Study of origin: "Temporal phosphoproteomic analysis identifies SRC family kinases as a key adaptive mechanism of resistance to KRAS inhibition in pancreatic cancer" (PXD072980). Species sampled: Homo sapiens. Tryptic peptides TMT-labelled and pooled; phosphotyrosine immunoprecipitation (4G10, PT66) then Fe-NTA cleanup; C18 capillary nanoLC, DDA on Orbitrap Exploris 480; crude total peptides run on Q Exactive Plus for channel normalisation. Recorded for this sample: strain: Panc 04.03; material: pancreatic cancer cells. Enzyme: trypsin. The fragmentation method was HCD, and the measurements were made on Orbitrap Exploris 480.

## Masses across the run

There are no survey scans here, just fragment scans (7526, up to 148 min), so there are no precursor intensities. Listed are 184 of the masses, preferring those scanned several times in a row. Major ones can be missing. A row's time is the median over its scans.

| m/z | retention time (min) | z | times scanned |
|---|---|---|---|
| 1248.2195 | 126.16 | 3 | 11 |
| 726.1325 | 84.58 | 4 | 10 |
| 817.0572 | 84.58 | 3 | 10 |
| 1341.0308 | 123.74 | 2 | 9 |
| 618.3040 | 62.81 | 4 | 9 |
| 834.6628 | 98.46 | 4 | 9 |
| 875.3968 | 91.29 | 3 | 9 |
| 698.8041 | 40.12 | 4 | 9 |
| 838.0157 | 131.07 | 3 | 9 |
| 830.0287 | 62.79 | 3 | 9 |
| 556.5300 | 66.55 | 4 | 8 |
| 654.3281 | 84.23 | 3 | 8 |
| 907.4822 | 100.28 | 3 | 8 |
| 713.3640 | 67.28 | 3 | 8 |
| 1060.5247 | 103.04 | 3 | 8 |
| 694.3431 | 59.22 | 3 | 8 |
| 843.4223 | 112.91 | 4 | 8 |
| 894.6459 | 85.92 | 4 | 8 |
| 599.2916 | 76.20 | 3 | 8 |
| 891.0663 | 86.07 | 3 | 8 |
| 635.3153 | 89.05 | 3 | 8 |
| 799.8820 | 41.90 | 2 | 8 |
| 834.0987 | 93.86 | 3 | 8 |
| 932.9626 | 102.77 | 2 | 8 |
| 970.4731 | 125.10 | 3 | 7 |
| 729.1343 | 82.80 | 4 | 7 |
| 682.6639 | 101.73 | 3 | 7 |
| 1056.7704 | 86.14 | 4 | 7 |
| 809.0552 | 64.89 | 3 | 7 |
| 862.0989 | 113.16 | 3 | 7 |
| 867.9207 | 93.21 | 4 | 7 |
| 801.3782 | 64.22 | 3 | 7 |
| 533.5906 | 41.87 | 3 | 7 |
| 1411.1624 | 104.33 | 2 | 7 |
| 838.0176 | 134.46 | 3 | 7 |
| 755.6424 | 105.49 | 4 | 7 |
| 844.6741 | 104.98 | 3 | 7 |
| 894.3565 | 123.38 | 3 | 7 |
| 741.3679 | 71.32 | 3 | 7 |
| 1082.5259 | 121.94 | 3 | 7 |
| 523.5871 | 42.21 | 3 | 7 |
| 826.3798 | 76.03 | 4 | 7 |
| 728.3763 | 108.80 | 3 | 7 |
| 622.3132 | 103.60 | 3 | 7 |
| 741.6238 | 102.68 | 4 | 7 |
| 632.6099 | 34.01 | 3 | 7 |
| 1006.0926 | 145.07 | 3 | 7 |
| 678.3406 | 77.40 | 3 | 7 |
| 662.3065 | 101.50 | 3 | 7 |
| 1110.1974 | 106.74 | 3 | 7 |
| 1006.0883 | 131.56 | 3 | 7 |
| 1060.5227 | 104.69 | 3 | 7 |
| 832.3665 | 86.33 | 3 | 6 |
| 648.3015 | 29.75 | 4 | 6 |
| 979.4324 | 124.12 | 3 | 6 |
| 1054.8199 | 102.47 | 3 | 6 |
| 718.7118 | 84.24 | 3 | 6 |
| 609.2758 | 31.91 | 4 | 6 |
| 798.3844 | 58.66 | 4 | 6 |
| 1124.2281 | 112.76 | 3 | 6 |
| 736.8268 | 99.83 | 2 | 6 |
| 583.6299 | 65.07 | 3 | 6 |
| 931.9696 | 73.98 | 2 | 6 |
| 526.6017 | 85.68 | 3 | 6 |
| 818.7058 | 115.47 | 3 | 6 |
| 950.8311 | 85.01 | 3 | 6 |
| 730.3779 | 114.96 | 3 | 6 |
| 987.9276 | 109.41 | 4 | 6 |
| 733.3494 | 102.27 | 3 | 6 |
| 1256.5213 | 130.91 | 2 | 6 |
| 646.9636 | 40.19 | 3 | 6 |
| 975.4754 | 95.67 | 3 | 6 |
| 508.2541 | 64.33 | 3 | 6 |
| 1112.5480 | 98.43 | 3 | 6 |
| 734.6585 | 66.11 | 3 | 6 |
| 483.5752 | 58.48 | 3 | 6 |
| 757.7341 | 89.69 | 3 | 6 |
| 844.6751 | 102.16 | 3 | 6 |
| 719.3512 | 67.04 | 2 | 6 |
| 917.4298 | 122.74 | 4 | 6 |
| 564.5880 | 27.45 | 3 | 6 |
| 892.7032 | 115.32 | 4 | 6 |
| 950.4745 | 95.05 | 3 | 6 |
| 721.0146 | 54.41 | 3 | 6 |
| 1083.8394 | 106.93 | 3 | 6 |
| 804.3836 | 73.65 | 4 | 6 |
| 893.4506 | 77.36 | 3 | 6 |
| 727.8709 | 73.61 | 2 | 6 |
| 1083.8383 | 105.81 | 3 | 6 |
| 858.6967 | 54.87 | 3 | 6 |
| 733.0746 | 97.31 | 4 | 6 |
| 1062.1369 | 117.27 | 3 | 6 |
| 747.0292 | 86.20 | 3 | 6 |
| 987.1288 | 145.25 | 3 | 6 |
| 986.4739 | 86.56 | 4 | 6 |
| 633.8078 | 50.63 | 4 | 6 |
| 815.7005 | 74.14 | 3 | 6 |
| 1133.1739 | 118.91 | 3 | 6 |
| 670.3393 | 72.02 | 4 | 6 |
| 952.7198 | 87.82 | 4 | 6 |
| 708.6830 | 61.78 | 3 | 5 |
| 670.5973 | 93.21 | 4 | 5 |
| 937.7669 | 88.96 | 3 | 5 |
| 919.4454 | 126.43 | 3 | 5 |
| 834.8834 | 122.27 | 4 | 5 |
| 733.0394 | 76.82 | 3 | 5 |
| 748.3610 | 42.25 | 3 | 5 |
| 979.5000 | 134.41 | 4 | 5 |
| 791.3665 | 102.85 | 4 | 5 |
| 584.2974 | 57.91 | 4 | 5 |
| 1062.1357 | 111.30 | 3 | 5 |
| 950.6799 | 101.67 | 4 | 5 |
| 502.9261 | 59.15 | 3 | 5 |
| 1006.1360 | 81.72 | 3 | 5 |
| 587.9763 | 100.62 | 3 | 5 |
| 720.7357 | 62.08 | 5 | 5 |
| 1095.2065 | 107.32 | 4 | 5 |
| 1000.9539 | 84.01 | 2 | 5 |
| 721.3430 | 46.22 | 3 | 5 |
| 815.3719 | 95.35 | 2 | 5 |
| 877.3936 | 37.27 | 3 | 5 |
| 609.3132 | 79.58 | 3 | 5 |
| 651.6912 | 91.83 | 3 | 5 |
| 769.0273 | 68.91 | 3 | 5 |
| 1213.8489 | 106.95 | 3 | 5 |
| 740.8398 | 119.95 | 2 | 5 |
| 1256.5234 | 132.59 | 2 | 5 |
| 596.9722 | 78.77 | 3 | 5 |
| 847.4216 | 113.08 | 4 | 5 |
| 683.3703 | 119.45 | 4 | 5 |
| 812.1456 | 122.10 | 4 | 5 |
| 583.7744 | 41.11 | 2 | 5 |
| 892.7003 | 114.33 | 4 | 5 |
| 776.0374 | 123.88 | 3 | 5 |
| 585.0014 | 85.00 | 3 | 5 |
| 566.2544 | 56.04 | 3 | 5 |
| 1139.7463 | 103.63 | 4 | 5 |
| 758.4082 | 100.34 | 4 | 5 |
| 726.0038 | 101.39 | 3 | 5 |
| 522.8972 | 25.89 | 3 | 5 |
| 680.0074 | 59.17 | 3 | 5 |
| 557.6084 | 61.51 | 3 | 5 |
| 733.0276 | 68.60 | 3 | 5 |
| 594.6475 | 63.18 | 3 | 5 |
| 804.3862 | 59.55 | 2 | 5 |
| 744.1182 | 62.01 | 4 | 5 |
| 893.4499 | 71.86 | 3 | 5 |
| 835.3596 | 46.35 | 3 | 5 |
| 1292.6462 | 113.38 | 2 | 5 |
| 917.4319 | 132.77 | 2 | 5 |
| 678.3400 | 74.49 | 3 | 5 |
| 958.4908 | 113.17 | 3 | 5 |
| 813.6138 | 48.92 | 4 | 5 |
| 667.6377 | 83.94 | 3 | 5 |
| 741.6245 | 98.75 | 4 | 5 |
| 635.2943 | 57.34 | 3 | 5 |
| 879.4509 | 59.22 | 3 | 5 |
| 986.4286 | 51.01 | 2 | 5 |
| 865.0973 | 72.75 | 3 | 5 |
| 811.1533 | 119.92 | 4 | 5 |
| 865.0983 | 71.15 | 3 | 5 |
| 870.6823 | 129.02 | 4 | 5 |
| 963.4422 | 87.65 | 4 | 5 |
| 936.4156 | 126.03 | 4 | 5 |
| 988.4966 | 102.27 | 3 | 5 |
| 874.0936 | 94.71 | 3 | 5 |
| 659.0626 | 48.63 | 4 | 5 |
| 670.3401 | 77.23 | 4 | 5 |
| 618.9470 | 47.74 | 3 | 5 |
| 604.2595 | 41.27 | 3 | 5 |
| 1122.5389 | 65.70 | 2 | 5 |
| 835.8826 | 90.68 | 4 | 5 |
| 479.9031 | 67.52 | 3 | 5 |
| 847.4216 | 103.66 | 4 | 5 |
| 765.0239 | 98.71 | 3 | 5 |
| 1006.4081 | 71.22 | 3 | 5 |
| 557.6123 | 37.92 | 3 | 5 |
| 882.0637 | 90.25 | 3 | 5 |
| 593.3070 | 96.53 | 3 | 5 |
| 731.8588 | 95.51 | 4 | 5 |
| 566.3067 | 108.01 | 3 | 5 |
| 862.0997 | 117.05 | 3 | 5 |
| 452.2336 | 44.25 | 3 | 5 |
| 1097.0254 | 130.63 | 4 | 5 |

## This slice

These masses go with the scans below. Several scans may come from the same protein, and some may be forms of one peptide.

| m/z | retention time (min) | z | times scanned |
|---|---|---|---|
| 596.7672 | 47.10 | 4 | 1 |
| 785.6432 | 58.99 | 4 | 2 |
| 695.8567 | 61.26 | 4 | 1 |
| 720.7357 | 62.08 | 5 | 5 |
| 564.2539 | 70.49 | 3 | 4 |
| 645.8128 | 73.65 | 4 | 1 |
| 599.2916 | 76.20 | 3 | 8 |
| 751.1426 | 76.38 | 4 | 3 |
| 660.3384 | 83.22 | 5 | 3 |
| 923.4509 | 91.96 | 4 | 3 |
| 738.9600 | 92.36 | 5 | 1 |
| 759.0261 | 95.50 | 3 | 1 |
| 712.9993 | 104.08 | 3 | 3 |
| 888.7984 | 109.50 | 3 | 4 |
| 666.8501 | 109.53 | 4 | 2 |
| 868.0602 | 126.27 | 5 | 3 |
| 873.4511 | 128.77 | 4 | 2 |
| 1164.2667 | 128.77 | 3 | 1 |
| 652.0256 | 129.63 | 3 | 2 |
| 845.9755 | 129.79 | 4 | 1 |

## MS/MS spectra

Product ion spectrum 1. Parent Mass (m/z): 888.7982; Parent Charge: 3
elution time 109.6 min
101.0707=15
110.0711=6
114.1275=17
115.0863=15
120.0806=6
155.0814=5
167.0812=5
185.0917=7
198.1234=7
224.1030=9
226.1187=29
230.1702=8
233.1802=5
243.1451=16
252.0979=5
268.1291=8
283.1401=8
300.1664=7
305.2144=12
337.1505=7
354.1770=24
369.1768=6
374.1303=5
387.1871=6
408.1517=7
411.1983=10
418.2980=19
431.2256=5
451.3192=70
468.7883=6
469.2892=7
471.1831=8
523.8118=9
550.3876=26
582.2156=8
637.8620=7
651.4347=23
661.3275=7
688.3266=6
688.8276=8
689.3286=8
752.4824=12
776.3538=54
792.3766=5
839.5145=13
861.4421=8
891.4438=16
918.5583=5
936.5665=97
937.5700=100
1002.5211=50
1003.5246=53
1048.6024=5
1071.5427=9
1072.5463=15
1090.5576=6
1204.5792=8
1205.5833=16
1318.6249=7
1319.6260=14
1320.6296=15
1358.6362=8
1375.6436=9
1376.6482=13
Possible identities:
1. (tmtpro)-IY(ph)DILSDNGPQQPSTTVK(tmtpro) [0.99]
From: Erbin (ERBIN, Q96RT1)
What each peak is:
451.3192 y1
550.3876 y2
651.4347 y3
752.4824 y4
839.5145 y5
936.5665 y6
468.7883 y6++
418.2980 b1
661.3275 b2
776.3538 b3
1002.5211 b5
1204.5792 b7
1318.6249 b8
1375.6436 b9
918.5583 y6-H2O
523.8118 y7-H2O++
1071.5427 b6-H2O
155.0814 internal GP
167.0812 internal PS-H2O
185.0917 internal PS
198.1234 internal PQ-CO
226.1187 internal PQ
283.1401 internal GPQ
354.1770 internal PQQ
374.1303 internal SDNG
387.1871 internal PSTT
411.1983 internal GPQQ
101.0707 Q immonium
305.2144 cleaved tag
469.2892 y6++ iso1
937.5700 y6 iso1
1003.5246 b5 iso1
1376.6482 b9 iso1

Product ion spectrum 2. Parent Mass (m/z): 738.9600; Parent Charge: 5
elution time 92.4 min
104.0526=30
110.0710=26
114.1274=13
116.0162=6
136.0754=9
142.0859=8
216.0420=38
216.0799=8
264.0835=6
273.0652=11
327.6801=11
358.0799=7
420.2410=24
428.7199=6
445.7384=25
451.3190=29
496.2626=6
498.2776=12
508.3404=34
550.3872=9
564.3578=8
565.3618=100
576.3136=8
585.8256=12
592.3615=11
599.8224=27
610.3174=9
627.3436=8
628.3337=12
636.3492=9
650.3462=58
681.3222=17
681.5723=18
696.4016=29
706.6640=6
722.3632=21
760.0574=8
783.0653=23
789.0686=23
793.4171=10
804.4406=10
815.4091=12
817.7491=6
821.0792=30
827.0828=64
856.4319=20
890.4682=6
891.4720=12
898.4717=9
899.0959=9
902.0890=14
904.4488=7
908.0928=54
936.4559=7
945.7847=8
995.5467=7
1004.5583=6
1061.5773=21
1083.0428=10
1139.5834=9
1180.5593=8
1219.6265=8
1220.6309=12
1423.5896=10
Possible identities:
1. (tmtpro)-SVTPDSLGHTPPARGEEELSNY(ph)IC(cam)MGGK(tmtpro) [0.95]
From: Insulin receptor substrate 1 (IRS1, P35568)
What each peak is:
451.3190 y1
508.3404 y2
565.3618 y3
696.4016 y4
856.4319 y5
428.7199 y5++
592.3615 b3
804.4406 b5
891.4720 b6
1004.5583 b7
1061.5773 b8
599.8224 b9++
650.3462 b10++
1083.0428 b18++
722.3632 b18+++
1139.5834 b19++
760.0574 b19+++
789.0686 b20+++
827.0828 b21+++
908.0928 b22+++
945.7847 b23+++
358.0799 internal NY(ph)
104.0526 M immonium
110.0710 H immonium
136.0754 Y immonium
216.0420 Y(ph) immonium

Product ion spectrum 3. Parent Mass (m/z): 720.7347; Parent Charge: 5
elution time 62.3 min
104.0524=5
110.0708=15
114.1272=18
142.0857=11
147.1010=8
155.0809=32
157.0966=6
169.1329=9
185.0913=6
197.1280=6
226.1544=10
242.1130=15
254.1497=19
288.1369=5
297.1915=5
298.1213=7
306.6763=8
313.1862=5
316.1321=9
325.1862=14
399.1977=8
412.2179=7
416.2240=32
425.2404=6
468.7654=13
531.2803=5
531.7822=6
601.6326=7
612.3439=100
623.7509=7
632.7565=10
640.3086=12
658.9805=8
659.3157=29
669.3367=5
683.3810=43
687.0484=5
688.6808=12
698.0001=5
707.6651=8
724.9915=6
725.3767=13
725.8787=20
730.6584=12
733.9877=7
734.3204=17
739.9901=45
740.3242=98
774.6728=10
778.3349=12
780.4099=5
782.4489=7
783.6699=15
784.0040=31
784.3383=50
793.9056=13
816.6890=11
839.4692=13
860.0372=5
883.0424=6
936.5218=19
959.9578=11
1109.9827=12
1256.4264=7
Possible identities:
1. (tmtpro)-GGHHRPDSSTLHTDDGY(ph)MPMSPGVAPVPSGR [0.75]
2. (tmtpro)-GGHHRPDSSTLHTDDGYMPMS(ph)PGVAPVPSGR [0.10]
Localization is not certain.
From: Insulin receptor substrate 1 (IRS1, P35568)
What each peak is, assuming the first:
416.2240 y4
612.3439 y6
306.6763 y6++
683.3810 y7
782.4489 y8
839.4692 y9
936.5218 y10
468.7654 y10++
425.2404 b5++
531.2803 b7++
725.3767 b11++
793.9056 b12++
601.6326 b14+++
658.9805 b16+++
739.9901 b17+++
783.6699 b18+++
399.1977 y4-NH3
242.1130 internal SPG
254.1497 internal PGV
298.1213 internal PMS-H2O
316.1321 internal PMS
325.1862 internal PGVA
104.0524 M immonium
110.0708 H immonium
531.7822 b7++ iso1
725.8787 b11++ iso1
740.3242 b17+++ iso1
784.0040 b18+++ iso1
784.3383 b18+++ iso2

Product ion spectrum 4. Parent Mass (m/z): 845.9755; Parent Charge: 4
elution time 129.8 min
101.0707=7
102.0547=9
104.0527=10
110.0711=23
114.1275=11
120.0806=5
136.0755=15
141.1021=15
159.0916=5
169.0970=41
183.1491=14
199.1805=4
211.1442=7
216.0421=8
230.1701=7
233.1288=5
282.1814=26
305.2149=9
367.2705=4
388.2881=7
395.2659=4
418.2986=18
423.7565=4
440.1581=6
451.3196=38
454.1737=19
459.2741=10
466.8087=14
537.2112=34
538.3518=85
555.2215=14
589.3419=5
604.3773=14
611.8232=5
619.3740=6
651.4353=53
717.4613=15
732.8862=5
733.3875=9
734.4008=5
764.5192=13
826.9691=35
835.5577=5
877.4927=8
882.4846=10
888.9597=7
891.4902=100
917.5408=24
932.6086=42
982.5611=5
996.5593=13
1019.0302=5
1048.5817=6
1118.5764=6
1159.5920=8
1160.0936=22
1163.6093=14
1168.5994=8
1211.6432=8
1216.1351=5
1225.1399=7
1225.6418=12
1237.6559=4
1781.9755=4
Possible identities:
1. (tmtpro)-LWLEAMDGK(tmtpro)EPIY(ph)TLPAIISK(tmtpro) [0.98]
From: Rho GTPase-activating protein 42 (ARHGAP42, A6NI28)
What each peak is:
451.3196 y1
538.3518 y2
651.4353 y3
764.5192 y4
835.5577 y5
932.6086 y6
466.8087 y6++
418.2986 b1
604.3773 b2
717.4613 b3
917.5408 b5
1048.5817 b6
1163.6093 b7
826.9691 b9++
1781.9755 b10
891.4902 b10++
996.5593 b12++
1168.5994 b14++
1225.1399 b15++
882.4846 b10-H2O++
1159.5920 b14-H2O++
1160.0936 b14-NH3++
1216.1351 b15-H2O++
141.1021 internal PA-CO
169.0970 internal PA
183.1491 internal PI-CO
211.1442 internal PI
282.1814 internal LPA
395.2659 internal LPAI
454.1737 internal PIY(ph)
555.2215 internal PIY(ph)T
619.3740 internal GK(tmtpro)E
734.4008 internal DGK(tmtpro)E
102.0547 E immonium
104.0527 M immonium
136.0755 Y immonium
159.0916 W immonium
216.0421 Y(ph) immonium
305.2149 cleaved tag
1225.6418 b15++ iso1

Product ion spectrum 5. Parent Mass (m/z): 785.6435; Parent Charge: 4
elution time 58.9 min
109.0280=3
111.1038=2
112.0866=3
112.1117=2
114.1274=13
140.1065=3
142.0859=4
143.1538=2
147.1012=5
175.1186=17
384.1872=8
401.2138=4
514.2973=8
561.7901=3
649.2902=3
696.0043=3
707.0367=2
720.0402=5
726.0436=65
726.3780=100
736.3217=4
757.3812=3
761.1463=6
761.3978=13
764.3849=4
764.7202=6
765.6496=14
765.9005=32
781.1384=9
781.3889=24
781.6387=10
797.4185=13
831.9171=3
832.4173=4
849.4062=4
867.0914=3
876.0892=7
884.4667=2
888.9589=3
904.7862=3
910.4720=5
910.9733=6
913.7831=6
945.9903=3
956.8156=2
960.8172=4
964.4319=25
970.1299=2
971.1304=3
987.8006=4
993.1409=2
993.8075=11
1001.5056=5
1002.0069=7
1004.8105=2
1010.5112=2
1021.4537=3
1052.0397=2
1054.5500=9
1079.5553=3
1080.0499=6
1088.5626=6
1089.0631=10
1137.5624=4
Possible identities:
1. (tmtpro)-TY(ph)SIDGPNASRPQSARPSINEIPER [0.90]
From: Erbin (ERBIN, Q96RT1)
What each peak is:
175.1186 y1
401.2138 y3
514.2973 y4
757.3812 y6
1054.5500 y9
797.4185 y14++
707.0367 y19+++
1088.5626 y20++
726.0436 y20+++
764.3849 y21+++
649.2902 b2
736.3217 b3
849.4062 b4
964.4319 b5
1021.4537 b6
696.0043 b16+++
876.0892 b21+++
913.7831 b22+++
384.1872 y3-NH3
910.4720 y16-NH3++
945.9903 y17-NH3++
1079.5553 y20-H2O++
1080.0499 y20-NH3++
1137.5624 y21-NH3++
761.1463 prec-H3PO4++++
781.1384 prec-H2O++++
781.3889 prec-NH3++++
112.0866 R-NH3 immonium
726.3780 y20+++ iso1
761.3978 prec-H3PO4++++ iso1
764.7202 y21+++ iso1
781.6387 prec-NH3++++ iso1
910.9733 y16-NH3++ iso1
1089.0631 y20++ iso1

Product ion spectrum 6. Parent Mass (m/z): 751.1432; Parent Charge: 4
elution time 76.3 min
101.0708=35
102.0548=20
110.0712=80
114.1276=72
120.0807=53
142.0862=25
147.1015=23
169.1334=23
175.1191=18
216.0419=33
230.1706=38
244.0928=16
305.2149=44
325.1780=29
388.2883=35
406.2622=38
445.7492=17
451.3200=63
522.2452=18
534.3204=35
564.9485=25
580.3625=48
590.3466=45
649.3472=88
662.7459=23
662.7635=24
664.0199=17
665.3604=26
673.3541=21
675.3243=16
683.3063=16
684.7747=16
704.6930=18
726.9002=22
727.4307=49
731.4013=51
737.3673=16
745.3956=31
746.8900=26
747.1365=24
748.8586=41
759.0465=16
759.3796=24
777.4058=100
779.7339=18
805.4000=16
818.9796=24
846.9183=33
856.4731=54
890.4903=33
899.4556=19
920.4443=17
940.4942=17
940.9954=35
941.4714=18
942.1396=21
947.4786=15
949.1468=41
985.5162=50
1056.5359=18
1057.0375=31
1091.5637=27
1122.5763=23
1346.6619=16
Possible identities:
1. (tmtpro)-TQDQISNIK(tmtpro)Y(ph)HEEFEK(tmtpro) [0.99]
From: LIM and SH3 domain protein 1 (LASP1, Q14847)
What each peak is:
451.3200 y1
580.3625 y2
727.4307 y3
856.4731 y4
985.5162 y5
1122.5763 y6
683.3063 y7++
899.4556 y8++
1056.5359 y11++
704.6930 y11+++
406.2622 b1
534.3204 b2
649.3472 b3
777.4058 b4
890.4903 b5
1091.5637 b7
818.9796 b9++
940.4942 b10++
759.0465 b13+++
947.4786 y9-NH3++
746.8900 prec-NH3++++
244.0928 internal QD
101.0708 Q immonium
102.0548 E immonium
110.0712 H immonium
120.0807 F immonium
216.0419 Y(ph) immonium
305.2149 cleaved tag
747.1365 prec-NH3++++ iso1
759.3796 b13+++ iso1
940.9954 b10++ iso1
1057.0375 y11++ iso1

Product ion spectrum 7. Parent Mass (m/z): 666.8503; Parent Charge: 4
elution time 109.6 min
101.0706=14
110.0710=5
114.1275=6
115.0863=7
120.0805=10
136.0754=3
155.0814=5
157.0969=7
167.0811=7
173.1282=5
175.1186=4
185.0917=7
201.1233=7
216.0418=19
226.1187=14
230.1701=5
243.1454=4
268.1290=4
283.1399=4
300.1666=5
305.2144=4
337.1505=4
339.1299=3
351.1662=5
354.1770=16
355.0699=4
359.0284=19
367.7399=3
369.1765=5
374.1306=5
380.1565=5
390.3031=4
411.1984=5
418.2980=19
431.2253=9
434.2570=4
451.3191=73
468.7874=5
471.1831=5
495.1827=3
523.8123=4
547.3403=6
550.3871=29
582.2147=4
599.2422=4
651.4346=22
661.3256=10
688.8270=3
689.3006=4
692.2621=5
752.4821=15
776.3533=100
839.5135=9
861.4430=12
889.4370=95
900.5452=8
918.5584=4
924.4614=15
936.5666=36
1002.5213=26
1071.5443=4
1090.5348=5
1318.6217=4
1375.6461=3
The same neutral mass as scan 1, at another charge and at about the same time. The peaks in common include scan 1's b9, y1, y2, y3, y4, y5, y6 and y6++.
Possible identities:
1. (tmtpro)-IY(ph)DILSDNGPQQPSTTVK(tmtpro) [0.99]
From: Erbin (ERBIN, Q96RT1)
What each peak is:
451.3191 y1
550.3871 y2
651.4346 y3
752.4821 y4
839.5135 y5
936.5666 y6
468.7874 y6++
418.2980 b1
661.3256 b2
776.3533 b3
889.4370 b4
1002.5213 b5
1318.6217 b8
1375.6461 b9
367.7399 y4-H2O++
918.5584 y6-H2O
523.8123 y7-H2O++
1071.5443 b6-H2O
390.3031 a1
861.4430 a4
155.0814 internal GP
157.0969 internal PS-CO
167.0811 internal PS-H2O
173.1282 internal LS-CO
185.0917 internal PS
201.1233 internal LS
226.1187 internal PQ
283.1399 internal GPQ
354.1770 internal PQQ
374.1306 internal SDNG
411.1984 internal GPQQ
101.0706 Q immonium
136.0754 Y immonium
216.0418 Y(ph) immonium
305.2144 cleaved tag

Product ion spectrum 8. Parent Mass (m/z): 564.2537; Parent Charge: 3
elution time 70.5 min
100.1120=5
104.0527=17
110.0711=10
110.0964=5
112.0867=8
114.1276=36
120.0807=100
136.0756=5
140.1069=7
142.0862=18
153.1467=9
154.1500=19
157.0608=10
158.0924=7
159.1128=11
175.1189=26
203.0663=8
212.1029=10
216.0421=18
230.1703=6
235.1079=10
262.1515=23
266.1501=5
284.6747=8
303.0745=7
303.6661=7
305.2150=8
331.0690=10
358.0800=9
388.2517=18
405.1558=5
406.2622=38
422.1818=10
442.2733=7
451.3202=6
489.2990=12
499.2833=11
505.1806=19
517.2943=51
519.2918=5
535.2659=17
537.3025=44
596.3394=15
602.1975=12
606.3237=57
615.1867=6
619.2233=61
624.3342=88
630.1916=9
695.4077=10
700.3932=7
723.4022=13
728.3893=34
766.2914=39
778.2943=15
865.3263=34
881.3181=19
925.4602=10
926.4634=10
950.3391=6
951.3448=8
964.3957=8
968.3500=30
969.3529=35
Possible identities:
1. (tmtpro)-TMSVSDFNY(ph)SR [0.99]
From: Erbin (ERBIN, Q96RT1)
What each peak is:
175.1189 y1
262.1515 y2
505.1806 y3
619.2233 y4
766.2914 y5
881.3181 y6
968.3500 y7
406.2622 b1
537.3025 b2
624.3342 b3
723.4022 b4
925.4602 b6
158.0924 y1-NH3
602.1975 y4-NH3
950.3391 y7-H2O
519.2918 b2-H2O
606.3237 b3-H2O
596.3394 a3
695.4077 a4
203.0663 internal SD
303.0745 internal Y(ph)S-CO
331.0690 internal Y(ph)S
358.0800 internal NY(ph)
104.0527 M immonium
112.0867 R-NH3 immonium
120.0807 F immonium
136.0756 Y immonium
216.0421 Y(ph) immonium
305.2150 cleaved tag
926.4634 b6 iso1
969.3529 y7 iso1

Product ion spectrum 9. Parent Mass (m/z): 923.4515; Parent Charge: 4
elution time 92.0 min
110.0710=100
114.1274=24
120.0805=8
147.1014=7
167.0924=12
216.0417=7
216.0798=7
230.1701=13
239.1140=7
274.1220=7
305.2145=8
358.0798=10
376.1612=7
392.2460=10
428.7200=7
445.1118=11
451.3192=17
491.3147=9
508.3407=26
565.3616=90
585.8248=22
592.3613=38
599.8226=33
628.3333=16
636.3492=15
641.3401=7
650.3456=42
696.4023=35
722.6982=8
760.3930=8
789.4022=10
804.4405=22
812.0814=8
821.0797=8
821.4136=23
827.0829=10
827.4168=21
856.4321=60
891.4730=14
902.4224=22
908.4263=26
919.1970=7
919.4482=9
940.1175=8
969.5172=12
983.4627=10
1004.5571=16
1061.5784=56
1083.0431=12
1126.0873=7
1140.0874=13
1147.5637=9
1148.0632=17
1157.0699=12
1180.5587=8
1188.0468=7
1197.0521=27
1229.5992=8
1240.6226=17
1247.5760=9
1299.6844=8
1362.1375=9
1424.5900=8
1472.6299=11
Same neutral mass as scan 2, at another charge and at about the same time. A modification may sit on another residue here, which would move the fragments between the two sites. Shared peaks include scan 2's b10++, b18++, y1, y2, y3, y4, y5 and y5++.
Possible identities:
1. (tmtpro)-SVTPDSLGHTPPARGEEELS(ph)NYIC(cam)MGGK(tmtpro) [0.80]
2. (tmtpro)-SVTPDSLGHTPPARGEEELSNY(ph)IC(cam)MGGK(tmtpro) [0.15]
Localization is not certain.
From: Insulin receptor substrate 1 (IRS1, P35568)
What each peak is, assuming the first:
451.3192 y1
508.3407 y2
565.3616 y3
696.4023 y4
856.4321 y5
428.7200 y5++
969.5172 y6
392.2460 b1
491.3147 b2
592.3613 b3
804.4405 b5
891.4730 b6
1004.5571 b7
1061.5784 b8
599.8226 b9++
1299.6844 b10
650.3456 b10++
1083.0431 b18++
1229.5992 y8-NH3
908.4263 y13-H3PO4++
1147.5637 y18-H3PO4++
1188.0468 y18-NH3++
641.3401 b10-H2O++
919.1970 prec-NH3++++
239.1140 internal HT
274.1220 internal IC(cam)
445.1118 internal S(ph)NY
110.0710 H immonium
305.2145 cleaved tag
919.4482 prec-NH3++++ iso1
1148.0632 y18-H3PO4++ iso1

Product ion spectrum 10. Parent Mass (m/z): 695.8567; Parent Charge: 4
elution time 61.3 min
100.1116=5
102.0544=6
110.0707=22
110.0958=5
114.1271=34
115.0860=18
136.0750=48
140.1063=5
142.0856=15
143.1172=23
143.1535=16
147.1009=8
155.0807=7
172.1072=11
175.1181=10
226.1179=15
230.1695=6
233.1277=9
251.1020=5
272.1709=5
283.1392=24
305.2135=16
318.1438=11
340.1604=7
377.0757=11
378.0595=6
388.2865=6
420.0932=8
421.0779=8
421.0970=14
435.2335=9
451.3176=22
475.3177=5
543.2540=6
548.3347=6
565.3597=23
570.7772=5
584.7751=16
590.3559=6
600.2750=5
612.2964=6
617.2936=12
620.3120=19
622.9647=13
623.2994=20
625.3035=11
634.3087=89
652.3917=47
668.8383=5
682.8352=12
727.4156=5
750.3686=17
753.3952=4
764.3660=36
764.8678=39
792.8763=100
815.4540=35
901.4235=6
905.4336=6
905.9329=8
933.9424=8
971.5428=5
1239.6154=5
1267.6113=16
Possible identities:
1. (tmtpro)-ERHPY(ph)TVPYGPQGVYSNK(tmtpro) [0.99]
From: Tyrosine-protein phosphatase non-receptor type 14 (PTPN14, Q15678)
What each peak is:
451.3176 y1
565.3597 y2
652.3917 y3
815.4540 y4
971.5428 y6
590.3559 b2
727.4156 b3
584.7751 b6++
1267.6113 b7
634.3087 b7++
682.8352 b8++
764.3660 b9++
792.8763 b10++
905.4336 b12++
933.9424 b13++
622.9647 b13+++
548.3347 y2-NH3
625.3035 b7-H2O++
1239.6154 a7
155.0807 internal GP
226.1179 internal PQ
251.1020 internal YS
283.1392 internal GPQ
318.1438 internal PYG
340.1604 internal GPQG
543.2540 internal PYGPQ
600.2750 internal PYGPQG
102.0544 E immonium
110.0707 H immonium
136.0750 Y immonium
305.2135 cleaved tag
623.2994 b13+++ iso1
764.8678 b9++ iso1
905.9329 b12++ iso1

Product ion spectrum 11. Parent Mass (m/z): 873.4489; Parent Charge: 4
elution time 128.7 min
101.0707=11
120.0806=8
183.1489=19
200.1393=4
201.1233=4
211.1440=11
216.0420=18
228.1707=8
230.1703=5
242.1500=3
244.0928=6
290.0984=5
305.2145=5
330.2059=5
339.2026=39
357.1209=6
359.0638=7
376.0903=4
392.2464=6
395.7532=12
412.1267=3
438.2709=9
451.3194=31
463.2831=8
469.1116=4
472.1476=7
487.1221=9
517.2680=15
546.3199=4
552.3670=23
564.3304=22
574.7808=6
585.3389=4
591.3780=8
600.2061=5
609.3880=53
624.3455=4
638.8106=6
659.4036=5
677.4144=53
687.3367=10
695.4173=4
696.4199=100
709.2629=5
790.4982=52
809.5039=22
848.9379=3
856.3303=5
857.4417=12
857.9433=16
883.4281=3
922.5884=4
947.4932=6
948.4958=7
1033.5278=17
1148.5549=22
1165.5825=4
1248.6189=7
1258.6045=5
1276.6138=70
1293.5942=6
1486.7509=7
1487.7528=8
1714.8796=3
Possible identities:
1. (tmtpro)-SATLLY(ph)DQPLQVFTGSSSSSDLISGTK(tmtpro) [0.99]
From: Erbin (ERBIN, Q96RT1)
What each peak is:
451.3194 y1
552.3670 y2
609.3880 y3
696.4199 y4
809.5039 y5
922.5884 y6
392.2464 b1
463.2831 b2
564.3304 b3
677.4144 b4
790.4982 b5
1033.5278 b6
1148.5549 b7
1276.6138 b8
1486.7509 b10
591.3780 y3-H2O
546.3199 b3-H2O
659.4036 b4-H2O
1258.6045 b8-H2O
1248.6189 a8
183.1489 internal PL-CO
201.1233 internal IS
211.1440 internal PL
242.1500 internal LQ
244.0928 internal DQ
290.0984 internal SSD
339.2026 internal QPL
357.1209 internal LY(ph)
359.0638 internal Y(ph)D
438.2709 internal PLQV
472.1476 internal LY(ph)D
487.1221 internal Y(ph)DQ
585.3389 internal PLQVF
600.2061 internal LY(ph)DQ
101.0707 Q immonium
120.0806 F immonium
216.0420 Y(ph) immonium
305.2145 cleaved tag
1487.7528 b10 iso1

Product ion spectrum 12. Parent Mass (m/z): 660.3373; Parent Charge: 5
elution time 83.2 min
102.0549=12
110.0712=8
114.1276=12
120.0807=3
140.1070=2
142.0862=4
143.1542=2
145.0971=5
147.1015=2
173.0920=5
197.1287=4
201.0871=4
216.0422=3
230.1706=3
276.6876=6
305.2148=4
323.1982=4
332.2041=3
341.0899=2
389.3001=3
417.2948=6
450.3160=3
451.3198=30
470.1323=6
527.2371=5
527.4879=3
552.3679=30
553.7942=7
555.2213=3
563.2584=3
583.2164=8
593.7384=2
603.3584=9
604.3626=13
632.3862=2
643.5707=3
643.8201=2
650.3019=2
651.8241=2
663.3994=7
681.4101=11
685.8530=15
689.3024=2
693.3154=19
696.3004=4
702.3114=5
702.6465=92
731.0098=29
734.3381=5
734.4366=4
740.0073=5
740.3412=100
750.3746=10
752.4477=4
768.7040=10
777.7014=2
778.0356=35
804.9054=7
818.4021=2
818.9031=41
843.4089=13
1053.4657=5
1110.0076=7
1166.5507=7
Possible identities:
1. (tmtpro)-IHGSAAREEDEHPY(ph)ELLLTAETK(tmtpro) [0.99]
From: Ankyrin repeat and SAM domain-containing protein 1A (ANKS1A, Q92625)
What each peak is:
451.3198 y1
552.3679 y2
276.6876 y2++
681.4101 y3
752.4477 y4
843.4089 y18+++
685.8530 b10++
750.3746 b11++
818.9031 b12++
1053.4657 b15++
702.6465 b15+++
1110.0076 b16++
740.3412 b16+++
1166.5507 b17++
778.0356 b17+++
663.3994 y3-H2O
332.2041 y3-H2O++
734.4366 y4-H2O
145.0971 internal TA-CO
173.0920 internal TA
201.0871 internal AE
341.0899 internal PY(ph)
470.1323 internal PY(ph)E
583.2164 internal PY(ph)EL
696.3004 internal PY(ph)ELL
102.0549 E immonium
110.0712 H immonium
216.0422 Y(ph) immonium
305.2148 cleaved tag

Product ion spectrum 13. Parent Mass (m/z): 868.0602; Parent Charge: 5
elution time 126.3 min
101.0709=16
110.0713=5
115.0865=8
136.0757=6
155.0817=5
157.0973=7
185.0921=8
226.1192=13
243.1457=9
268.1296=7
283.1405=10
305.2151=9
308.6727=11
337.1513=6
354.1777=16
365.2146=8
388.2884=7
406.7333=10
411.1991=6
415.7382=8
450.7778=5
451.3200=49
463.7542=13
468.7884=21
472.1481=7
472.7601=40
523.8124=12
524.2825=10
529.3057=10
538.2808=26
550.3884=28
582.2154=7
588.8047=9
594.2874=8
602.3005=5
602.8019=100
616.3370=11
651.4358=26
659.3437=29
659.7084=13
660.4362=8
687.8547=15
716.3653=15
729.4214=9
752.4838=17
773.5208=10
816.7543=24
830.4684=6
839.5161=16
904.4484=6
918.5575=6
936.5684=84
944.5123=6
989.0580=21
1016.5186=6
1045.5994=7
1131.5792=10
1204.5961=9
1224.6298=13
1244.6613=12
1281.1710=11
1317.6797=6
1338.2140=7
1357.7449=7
Against scan 1, the neutral mass is about 1671.89 Da heavier. Shared peaks include that scan's y1, y2, y3, y4, y5, y6 and y6++.
Possible identities:
1. (tmtpro)-SHSITNMEIGGLK(tmtpro)IY(ph)DILSDNGPQQPSTTVK(tmtpro) [0.99]
From: Erbin (ERBIN, Q96RT1)
What each peak is:
451.3200 y1
550.3884 y2
651.4358 y3
752.4838 y4
839.5161 y5
936.5684 y6
468.7884 y6++
529.3057 b2
616.3370 b3
308.6727 b3++
729.4214 b4
365.2146 b4++
830.4684 b5
415.7382 b5++
944.5123 b6
472.7601 b6++
538.2808 b7++
1204.5961 b8
602.8019 b8++
1317.6797 b9
659.3437 b9++
687.8547 b10++
716.3653 b11++
989.0580 b13++
659.7084 b13+++
1045.5994 b14++
1224.6298 b16++
816.7543 b16+++
1281.1710 b17++
1016.5186 b22+++
918.5575 y6-H2O
523.8124 y7-H2O++
406.7333 b5-H2O++
463.7542 b6-H2O++
594.2874 b8-NH3++
155.0817 internal GP
157.0973 internal PS-CO
185.0921 internal PS
226.1192 internal PQ
283.1405 internal GPQ
354.1777 internal PQQ
411.1991 internal GPQQ
472.1481 internal IY(ph)D
660.4362 internal GGLK(tmtpro)
904.4484 internal K(tmtpro)IY(ph)D
101.0709 Q immonium
110.0713 H immonium
136.0757 Y immonium
305.2151 cleaved tag

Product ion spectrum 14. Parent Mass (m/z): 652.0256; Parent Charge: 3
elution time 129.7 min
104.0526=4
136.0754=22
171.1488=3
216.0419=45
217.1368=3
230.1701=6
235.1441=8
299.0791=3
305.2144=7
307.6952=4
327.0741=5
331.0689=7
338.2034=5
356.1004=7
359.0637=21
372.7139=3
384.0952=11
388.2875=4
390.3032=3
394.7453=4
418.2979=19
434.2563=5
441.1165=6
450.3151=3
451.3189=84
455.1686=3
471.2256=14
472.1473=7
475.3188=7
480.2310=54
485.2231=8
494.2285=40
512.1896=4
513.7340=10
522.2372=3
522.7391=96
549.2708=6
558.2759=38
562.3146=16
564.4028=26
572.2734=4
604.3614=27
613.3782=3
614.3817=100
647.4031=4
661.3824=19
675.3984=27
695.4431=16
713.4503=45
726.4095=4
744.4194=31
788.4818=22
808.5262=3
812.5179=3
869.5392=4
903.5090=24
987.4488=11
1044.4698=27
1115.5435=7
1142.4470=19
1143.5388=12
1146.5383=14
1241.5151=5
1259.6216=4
Possible identities:
1. (tmtpro)-EQLIDY(ph)LMLK(tmtpro) [0.99]
From: Erbin (ERBIN, Q96RT1)
What each peak is:
451.3189 y1
564.4028 y2
695.4431 y3
808.5262 y4
434.2563 b1
562.3146 b2
675.3984 b3
788.4818 b4
903.5090 b5
1146.5383 b6
1259.6216 b7
647.4031 a3
472.1473 internal IDY(ph)
104.0526 M immonium
136.0754 Y immonium
216.0419 Y(ph) immonium
305.2144 cleaved tag

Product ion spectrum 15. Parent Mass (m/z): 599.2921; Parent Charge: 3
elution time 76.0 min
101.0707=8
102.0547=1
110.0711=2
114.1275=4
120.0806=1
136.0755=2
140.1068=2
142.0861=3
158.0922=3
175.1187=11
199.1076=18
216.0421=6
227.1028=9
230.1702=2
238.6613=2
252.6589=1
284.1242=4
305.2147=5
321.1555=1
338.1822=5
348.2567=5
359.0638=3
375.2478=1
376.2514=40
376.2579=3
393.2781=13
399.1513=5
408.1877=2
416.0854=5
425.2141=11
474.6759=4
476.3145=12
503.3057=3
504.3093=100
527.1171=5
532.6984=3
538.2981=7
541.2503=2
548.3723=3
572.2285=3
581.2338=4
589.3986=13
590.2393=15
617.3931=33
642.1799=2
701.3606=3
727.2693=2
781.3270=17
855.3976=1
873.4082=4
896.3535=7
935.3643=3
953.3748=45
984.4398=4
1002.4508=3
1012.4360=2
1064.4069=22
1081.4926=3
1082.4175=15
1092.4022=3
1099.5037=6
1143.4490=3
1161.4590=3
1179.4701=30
Possible identities:
1. (tmtpro)-AQIPEGDY(ph)LSYR [0.99]
From: Erbin (ERBIN, Q96RT1)
What each peak is:
175.1187 y1
338.1822 y2
425.2141 y3
538.2981 y4
781.3270 y5
896.3535 y6
953.3748 y7
1082.4175 y8
1179.4701 y9
590.2393 y9++
376.2514 b1
504.3093 b2
617.3931 b3
158.0922 y1-NH3
321.1555 y2-NH3
408.1877 y3-NH3
935.3643 y7-H2O
1064.4069 y8-H2O
1161.4590 y9-H2O
581.2338 y9-H2O++
348.2567 a1
476.3145 a2
589.3986 a3
199.1076 internal PE-CO
227.1028 internal PE
284.1242 internal PEG
359.0638 internal DY(ph)
399.1513 internal PEGD
416.0854 internal GDY(ph)
642.1799 internal PEGDY(ph)
101.0707 Q immonium
102.0547 E immonium
136.0755 Y immonium
216.0421 Y(ph) immonium
305.2147 cleaved tag

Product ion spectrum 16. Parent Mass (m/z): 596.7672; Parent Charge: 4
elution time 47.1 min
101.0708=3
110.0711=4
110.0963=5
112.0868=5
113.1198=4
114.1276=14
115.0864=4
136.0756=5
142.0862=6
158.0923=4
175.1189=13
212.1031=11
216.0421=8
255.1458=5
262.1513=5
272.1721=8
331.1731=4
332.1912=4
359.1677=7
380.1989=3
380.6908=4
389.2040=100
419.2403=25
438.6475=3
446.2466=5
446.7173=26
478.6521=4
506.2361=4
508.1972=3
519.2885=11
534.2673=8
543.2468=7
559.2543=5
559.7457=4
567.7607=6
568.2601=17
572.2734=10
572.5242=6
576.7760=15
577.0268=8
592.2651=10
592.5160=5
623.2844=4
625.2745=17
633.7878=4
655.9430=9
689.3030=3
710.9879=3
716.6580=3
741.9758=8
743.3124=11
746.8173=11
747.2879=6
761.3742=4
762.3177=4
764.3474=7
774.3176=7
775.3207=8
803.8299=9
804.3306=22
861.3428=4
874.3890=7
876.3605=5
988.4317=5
Possible identities:
1. (tmtpro)-SRDDLY(ph)DQDDSRDFPR [0.99]
From: Lipolysis-stimulated lipoprotein receptor (LSR, Q86X29)
What each peak is:
175.1189 y1
272.1721 y2
419.2403 y3
534.2673 y4
389.2040 y6++
446.7173 y7++
568.2601 y9++
747.2879 y11++
803.8299 y12++
861.3428 y13++
332.1912 b3++
446.2466 b5++
567.7607 b6++
625.2745 b7++
689.3030 b8++
746.8173 b9++
804.3306 b10++
655.9430 b13+++
158.0923 y1-NH3
255.1458 y2-NH3
380.1989 y6-H2O++
380.6908 y6-NH3++
559.7457 y9-NH3++
761.3742 b4-NH3
572.2734 prec-H3PO4++++
592.2651 prec-H2O++++
592.5160 prec-NH3++++
359.1677 internal DSR
506.2361 internal SRDF
101.0708 Q immonium
112.0868 R-NH3 immonium
136.0756 Y immonium
216.0421 Y(ph) immonium
572.5242 prec-H3PO4++++ iso1

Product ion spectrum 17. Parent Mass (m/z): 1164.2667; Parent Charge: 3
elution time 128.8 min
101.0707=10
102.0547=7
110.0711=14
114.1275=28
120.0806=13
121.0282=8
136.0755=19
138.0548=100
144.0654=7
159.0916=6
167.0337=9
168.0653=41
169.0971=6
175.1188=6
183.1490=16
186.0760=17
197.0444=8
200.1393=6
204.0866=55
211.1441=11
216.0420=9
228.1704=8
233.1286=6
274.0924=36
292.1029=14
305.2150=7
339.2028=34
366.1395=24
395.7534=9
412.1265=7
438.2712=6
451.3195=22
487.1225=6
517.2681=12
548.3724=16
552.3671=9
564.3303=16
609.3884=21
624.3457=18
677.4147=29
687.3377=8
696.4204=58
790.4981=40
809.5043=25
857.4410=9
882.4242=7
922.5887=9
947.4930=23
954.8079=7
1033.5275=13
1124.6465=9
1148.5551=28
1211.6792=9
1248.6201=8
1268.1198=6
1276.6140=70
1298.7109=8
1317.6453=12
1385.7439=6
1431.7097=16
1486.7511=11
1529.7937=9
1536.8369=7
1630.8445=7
The same neutral mass as scan 11, at another charge and at about the same time. Recurring here: scan 11's b8, b10, y1, y2, y3, y4, y5 and y6.
Possible identities:
1. (tmtpro)-SATLLY(ph)DQPLQVFTGSSSSSDLISGTK(tmtpro) [0.99]
From: Erbin (ERBIN, Q96RT1)
What each peak is:
451.3195 y1
552.3671 y2
609.3884 y3
696.4204 y4
809.5043 y5
922.5887 y6
1124.6465 y8
1211.6792 y9
1298.7109 y10
1385.7439 y11
1529.7937 y13
1630.8445 y14
564.3303 b3
677.4147 b4
790.4981 b5
1033.5275 b6
1148.5551 b7
1276.6140 b8
1486.7511 b10
1248.6201 a8
339.2028 internal QPL
438.2712 internal PLQV
487.1225 internal Y(ph)DQ
101.0707 Q immonium
120.0806 F immonium
136.0755 Y immonium
216.0420 Y(ph) immonium
305.2150 cleaved tag

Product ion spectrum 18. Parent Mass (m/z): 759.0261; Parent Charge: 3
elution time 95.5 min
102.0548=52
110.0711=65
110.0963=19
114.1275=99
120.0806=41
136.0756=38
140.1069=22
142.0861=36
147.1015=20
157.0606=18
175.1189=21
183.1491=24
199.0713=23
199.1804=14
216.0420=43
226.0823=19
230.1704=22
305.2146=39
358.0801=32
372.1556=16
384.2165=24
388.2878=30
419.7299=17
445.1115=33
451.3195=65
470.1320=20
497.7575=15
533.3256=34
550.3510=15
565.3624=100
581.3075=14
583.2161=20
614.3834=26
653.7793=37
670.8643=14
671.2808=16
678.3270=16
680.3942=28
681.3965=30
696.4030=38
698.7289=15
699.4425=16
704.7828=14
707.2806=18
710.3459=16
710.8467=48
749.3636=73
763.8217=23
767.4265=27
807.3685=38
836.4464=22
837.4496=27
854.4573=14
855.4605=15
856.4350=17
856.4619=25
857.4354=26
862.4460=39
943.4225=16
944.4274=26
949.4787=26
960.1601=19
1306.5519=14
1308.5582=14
Relative to scan 2, the neutral mass is about 1415.71 Da lighter. The peaks in common include scan 2's y1, y3, y4 and y5.
Possible identities:
1. (tmtpro)-GEEELSNY(ph)IC(cam)MGGK(tmtpro) [0.99]
From: Insulin receptor substrate 1 (IRS1, P35568)
What each peak is:
451.3195 y1
565.3624 y3
696.4030 y4
856.4350 y5
749.3636 b4
862.4460 b5
949.4787 b6
1306.5519 b8
445.1115 internal SNY(ph)
102.0548 E immonium
136.0756 Y immonium
216.0420 Y(ph) immonium
305.2146 cleaved tag

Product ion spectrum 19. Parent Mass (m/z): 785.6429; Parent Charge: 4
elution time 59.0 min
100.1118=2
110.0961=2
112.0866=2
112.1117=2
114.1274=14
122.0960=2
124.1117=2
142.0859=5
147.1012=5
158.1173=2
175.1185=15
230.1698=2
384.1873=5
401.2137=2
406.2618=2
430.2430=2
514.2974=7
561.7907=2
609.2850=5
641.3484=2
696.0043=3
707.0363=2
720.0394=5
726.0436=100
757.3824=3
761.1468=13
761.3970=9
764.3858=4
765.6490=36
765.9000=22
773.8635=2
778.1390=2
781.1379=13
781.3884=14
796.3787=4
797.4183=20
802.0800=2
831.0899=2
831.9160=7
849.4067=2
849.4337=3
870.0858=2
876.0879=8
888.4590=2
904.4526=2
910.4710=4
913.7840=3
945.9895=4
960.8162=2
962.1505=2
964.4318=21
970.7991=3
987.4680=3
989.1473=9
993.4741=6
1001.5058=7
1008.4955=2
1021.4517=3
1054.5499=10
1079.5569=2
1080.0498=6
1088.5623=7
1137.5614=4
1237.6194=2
Same precursor as scan 5 and at about the same time. The peaks in common include that scan's y4, y6, y9, y14++, y19+++, y20++, y20+++ and y21+++.
Possible identities:
1. (tmtpro)-TY(ph)SIDGPNASRPQSARPSINEIPER [0.99]
From: Erbin (ERBIN, Q96RT1)
What each peak is:
175.1185 y1
401.2137 y3
514.2974 y4
757.3824 y6
1054.5499 y9
641.3484 y11++
797.4183 y14++
707.0363 y19+++
1088.5623 y20++
726.0436 y20+++
764.3858 y21+++
802.0800 y22+++
831.0899 y23+++
406.2618 b1
849.4067 b4
964.4318 b5
1021.4517 b6
773.8635 b11++
696.0043 b16+++
876.0879 b21+++
913.7840 b22+++
989.1473 b24+++
384.1873 y3-NH3
910.4710 y16-NH3++
945.9895 y17-NH3++
1079.5569 y20-H2O++
1080.0498 y20-NH3++
1137.5614 y21-NH3++
1237.6194 y23-NH3++
761.1468 prec-H3PO4++++
781.1379 prec-H2O++++
781.3884 prec-NH3++++
112.0866 R-NH3 immonium
761.3970 prec-H3PO4++++ iso1

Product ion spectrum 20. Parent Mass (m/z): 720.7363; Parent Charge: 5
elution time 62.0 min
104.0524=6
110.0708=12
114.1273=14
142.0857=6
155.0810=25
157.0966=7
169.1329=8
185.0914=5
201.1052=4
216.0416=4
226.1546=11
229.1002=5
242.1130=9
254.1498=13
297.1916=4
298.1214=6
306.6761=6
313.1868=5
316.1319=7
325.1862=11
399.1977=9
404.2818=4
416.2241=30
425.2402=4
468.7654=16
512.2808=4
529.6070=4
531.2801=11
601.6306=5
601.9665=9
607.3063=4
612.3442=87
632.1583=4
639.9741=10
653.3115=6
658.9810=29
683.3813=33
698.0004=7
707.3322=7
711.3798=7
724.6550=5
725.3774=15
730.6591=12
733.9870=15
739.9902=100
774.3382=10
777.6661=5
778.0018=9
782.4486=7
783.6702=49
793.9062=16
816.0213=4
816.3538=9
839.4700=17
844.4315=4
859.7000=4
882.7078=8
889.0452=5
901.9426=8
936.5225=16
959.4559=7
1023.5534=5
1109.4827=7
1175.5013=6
Possible identities:
1. (tmtpro)-GGHHRPDSSTLHTDDGY(ph)MPMSPGVAPVPSGR [0.99]
From: Insulin receptor substrate 1 (IRS1, P35568)
What each peak is:
416.2241 y4
612.3442 y6
306.6761 y6++
683.3813 y7
782.4486 y8
839.4700 y9
936.5225 y10
468.7654 y10++
1023.5534 y11
512.2808 y11++
425.2402 b5++
531.2801 b7++
725.3774 b11++
793.9062 b12++
529.6070 b12+++
844.4315 b13++
901.9426 b14++
601.6306 b14+++
959.4559 b15++
639.9741 b15+++
658.9810 b16+++
1109.4827 b17++
739.9902 b17+++
783.6702 b18+++
816.0213 b19+++
859.7000 b20+++
399.1977 y4-NH3
155.0810 internal PG
157.0966 internal GV
185.0914 internal SP
201.1052 internal MP-CO
229.1002 internal MP
242.1130 internal SPG
254.1498 internal PGV
298.1214 internal PMS-H2O
316.1319 internal PMS
325.1862 internal PGVA
104.0524 M immonium
110.0708 H immonium
216.0416 Y(ph) immonium
601.9665 b14+++ iso1
816.3538 b19+++ iso1

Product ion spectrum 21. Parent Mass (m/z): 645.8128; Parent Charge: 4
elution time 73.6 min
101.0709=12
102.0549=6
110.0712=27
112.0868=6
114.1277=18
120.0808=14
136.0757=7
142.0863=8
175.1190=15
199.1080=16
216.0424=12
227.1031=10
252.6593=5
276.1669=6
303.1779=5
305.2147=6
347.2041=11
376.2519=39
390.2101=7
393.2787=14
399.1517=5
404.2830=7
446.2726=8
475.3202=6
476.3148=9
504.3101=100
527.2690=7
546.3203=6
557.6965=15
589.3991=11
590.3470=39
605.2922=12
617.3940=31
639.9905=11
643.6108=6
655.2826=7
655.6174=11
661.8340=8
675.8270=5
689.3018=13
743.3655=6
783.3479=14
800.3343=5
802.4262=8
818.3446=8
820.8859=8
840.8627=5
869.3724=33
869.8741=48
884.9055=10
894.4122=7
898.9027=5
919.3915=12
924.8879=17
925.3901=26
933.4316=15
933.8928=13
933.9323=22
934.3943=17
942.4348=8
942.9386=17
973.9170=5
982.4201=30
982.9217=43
Relative to scan 15, this peptide measures about 784.37 Da heavier. The peaks in common include scan 15's b1, b2, b3 and y1. Moved by the same mass, divided by the ion's charge: scan 15's y9++ to 982.4201 (y16++ here).
Possible identities:
1. (tmtpro)-AQIPEGDY(ph)LSYREFHSAGR [0.95]
From: Erbin (ERBIN, Q96RT1)
What each peak is:
175.1190 y1
303.1779 y3
390.2101 y4
527.2690 y5
605.2922 y10++
661.8340 y11++
783.3479 y12++
840.8627 y13++
869.3724 y14++
933.8928 y15++
982.4201 y16++
655.2826 y16+++
376.2519 b1
504.3101 b2
617.3940 b3
924.8879 y15-H2O++
476.3148 a2
589.3991 a3
199.1080 internal PE-CO
227.1031 internal PE
399.1517 internal PEGD
101.0709 Q immonium
102.0549 E immonium
110.0712 H immonium
112.0868 R-NH3 immonium
120.0808 F immonium
136.0757 Y immonium
216.0424 Y(ph) immonium
305.2147 cleaved tag
655.6174 y16+++ iso1
869.8741 y14++ iso1
925.3901 y15-H2O++ iso1
934.3943 y15++ iso1
982.9217 y16++ iso1

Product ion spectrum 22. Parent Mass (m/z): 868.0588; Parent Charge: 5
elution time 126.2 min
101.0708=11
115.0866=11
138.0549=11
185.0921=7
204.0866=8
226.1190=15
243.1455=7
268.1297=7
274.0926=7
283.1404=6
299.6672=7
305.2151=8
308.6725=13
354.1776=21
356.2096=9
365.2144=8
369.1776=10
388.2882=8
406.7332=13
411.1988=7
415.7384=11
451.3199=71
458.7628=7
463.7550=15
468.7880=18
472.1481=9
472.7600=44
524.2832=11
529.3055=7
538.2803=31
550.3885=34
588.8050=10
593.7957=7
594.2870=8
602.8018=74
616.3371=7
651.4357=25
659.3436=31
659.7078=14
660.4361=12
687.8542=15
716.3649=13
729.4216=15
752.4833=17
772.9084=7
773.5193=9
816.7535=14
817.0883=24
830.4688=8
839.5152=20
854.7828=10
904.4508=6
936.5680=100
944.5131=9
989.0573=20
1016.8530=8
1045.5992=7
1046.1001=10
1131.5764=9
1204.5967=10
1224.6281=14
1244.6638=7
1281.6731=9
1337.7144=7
Same precursor as scan 13 and at about the same time. Shared peaks include that scan's b16+++, y1, y2, y3, y4, y5, y6 and y6++.
Possible identities:
1. (tmtpro)-SHSITNMEIGGLK(tmtpro)IY(ph)DILSDNGPQQPSTTVK(tmtpro) [0.99]
From: Erbin (ERBIN, Q96RT1)
What each peak is:
451.3199 y1
550.3885 y2
651.4357 y3
752.4833 y4
839.5152 y5
936.5680 y6
468.7880 y6++
529.3055 b2
616.3371 b3
308.6725 b3++
729.4216 b4
365.2144 b4++
830.4688 b5
415.7384 b5++
944.5131 b6
472.7600 b6++
538.2803 b7++
1204.5967 b8
602.8018 b8++
659.3436 b9++
687.8542 b10++
716.3649 b11++
772.9084 b12++
989.0573 b13++
659.7078 b13+++
1045.5992 b14++
1224.6281 b16++
816.7535 b16+++
1337.7144 b18++
299.6672 b3-H2O++
356.2096 b4-H2O++
406.7332 b5-H2O++
463.7550 b6-H2O++
593.7957 b8-H2O++
594.2870 b8-NH3++
185.0921 internal PS
226.1190 internal PQ
283.1404 internal GPQ
354.1776 internal PQQ
411.1988 internal GPQQ
472.1481 internal IY(ph)D
660.4361 internal GGLK(tmtpro)
904.4508 internal K(tmtpro)IY(ph)D
101.0708 Q immonium
305.2151 cleaved tag
817.0883 b16+++ iso1
1046.1001 b14++ iso1

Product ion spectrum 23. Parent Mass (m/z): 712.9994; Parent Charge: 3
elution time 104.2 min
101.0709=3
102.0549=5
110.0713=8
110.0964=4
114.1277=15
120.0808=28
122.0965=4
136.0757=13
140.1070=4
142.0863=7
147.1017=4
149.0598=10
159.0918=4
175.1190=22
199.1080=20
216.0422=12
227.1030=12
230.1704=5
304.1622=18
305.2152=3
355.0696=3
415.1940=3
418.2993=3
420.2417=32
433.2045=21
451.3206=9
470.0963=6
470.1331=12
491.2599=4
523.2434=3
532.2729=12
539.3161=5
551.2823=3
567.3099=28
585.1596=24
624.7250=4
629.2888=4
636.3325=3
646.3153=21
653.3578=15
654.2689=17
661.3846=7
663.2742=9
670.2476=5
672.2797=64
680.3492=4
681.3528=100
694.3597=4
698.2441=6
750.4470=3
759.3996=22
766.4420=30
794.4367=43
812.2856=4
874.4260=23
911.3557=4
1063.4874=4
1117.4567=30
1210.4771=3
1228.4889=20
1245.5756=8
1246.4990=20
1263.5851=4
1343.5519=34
Possible identities:
1. (tmtpro)-DFNLPEY(ph)DLNVEER [0.99]
From: Erbin (ERBIN, Q96RT1)
What each peak is:
175.1190 y1
304.1622 y2
433.2045 y3
532.2729 y4
646.3153 y5
759.3996 y6
874.4260 y7
1117.4567 y8
1246.4990 y9
1343.5519 y10
672.2797 y10++
420.2417 b1
567.3099 b2
681.3528 b3
794.4367 b4
415.1940 y3-H2O
629.2888 y5-NH3
1228.4889 y9-H2O
663.2742 y10-H2O++
539.3161 a2
653.3578 a3
766.4420 a4
199.1080 internal PE-CO
227.1030 internal PE
470.1331 internal PEY(ph)
585.1596 internal PEY(ph)D
698.2441 internal PEY(ph)DL
812.2856 internal PEY(ph)DLN
102.0549 E immonium
120.0808 F immonium
136.0757 Y immonium
216.0422 Y(ph) immonium
305.2152 cleaved tag

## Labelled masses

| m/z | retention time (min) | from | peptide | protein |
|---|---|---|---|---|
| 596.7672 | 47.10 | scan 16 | (tmtpro)-SRDDLY(ph)DQDDSRDFPR | LSR |
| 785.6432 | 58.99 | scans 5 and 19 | (tmtpro)-TY(ph)SIDGPNASRPQSARPSINEIPER | ERBIN |
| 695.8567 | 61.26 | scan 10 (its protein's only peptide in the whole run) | (tmtpro)-ERHPY(ph)TVPYGPQGVYSNK(tmtpro) | PTPN14 (rests on one peptide) |
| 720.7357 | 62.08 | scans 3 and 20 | (tmtpro)-GGHHRPDSSTLHTDDGY(ph)MPMSPGVAPVPSGR | IRS1 |
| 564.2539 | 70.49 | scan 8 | (tmtpro)-TMSVSDFNY(ph)SR | ERBIN |
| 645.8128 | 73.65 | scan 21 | (tmtpro)-AQIPEGDY(ph)LSYREFHSAGR | ERBIN |
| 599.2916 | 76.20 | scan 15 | (tmtpro)-AQIPEGDY(ph)LSYR | ERBIN |
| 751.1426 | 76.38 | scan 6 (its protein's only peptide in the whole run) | (tmtpro)-TQDQISNIK(tmtpro)Y(ph)HEEFEK(tmtpro) | LASP1 (rests on one peptide) |
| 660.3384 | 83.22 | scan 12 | (tmtpro)-IHGSAAREEDEHPY(ph)ELLLTAETK(tmtpro) | ANKS1A |
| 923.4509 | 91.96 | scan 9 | (tmtpro)-SVTPDSLGHTPPARGEEELS(ph)NYIC(cam)MGGK(tmtpro) (site uncertain) | IRS1 |
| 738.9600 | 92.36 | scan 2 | (tmtpro)-SVTPDSLGHTPPARGEEELSNY(ph)IC(cam)MGGK(tmtpro) | IRS1 |
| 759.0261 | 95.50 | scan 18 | (tmtpro)-GEEELSNY(ph)IC(cam)MGGK(tmtpro) | IRS1 |
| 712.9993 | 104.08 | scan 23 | (tmtpro)-DFNLPEY(ph)DLNVEER | ERBIN |
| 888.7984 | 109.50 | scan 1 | (tmtpro)-IY(ph)DILSDNGPQQPSTTVK(tmtpro) | ERBIN |
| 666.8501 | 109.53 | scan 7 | (tmtpro)-IY(ph)DILSDNGPQQPSTTVK(tmtpro) | ERBIN |
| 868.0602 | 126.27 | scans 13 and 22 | (tmtpro)-SHSITNMEIGGLK(tmtpro)IY(ph)DILSDNGPQQPSTTVK(tmtpro) | ERBIN |
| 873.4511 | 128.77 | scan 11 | (tmtpro)-SATLLY(ph)DQPLQVFTGSSSSSDLISGTK(tmtpro) | ERBIN |
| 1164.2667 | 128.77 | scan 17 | (tmtpro)-SATLLY(ph)DQPLQVFTGSSSSSDLISGTK(tmtpro) | ERBIN |
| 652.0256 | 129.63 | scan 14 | (tmtpro)-EQLIDY(ph)LMLK(tmtpro) | ERBIN |
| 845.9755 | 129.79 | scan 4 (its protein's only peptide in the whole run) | (tmtpro)-LWLEAMDGK(tmtpro)EPIY(ph)TLPAIISK(tmtpro) | ARHGAP42 (rests on one peptide) |

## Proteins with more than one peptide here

- Scans 1, 5, 7, 8, 11, 13, 14, 15, 17, 19, 21, 22 and 23: 9 peptides of Erbin (ERBIN, Q96RT1). These scans cover residues 727-740, 870-900, 915-941, 1097-1115, 1131-1166 and 1288-1297 of its 1412 residues.
- Scans 2, 3, 9, 18 and 20: 3 peptides of Insulin receptor substrate 1 (IRS1, P35568). These scans cover residues 444-471 and 596-626 of its 1242 residues.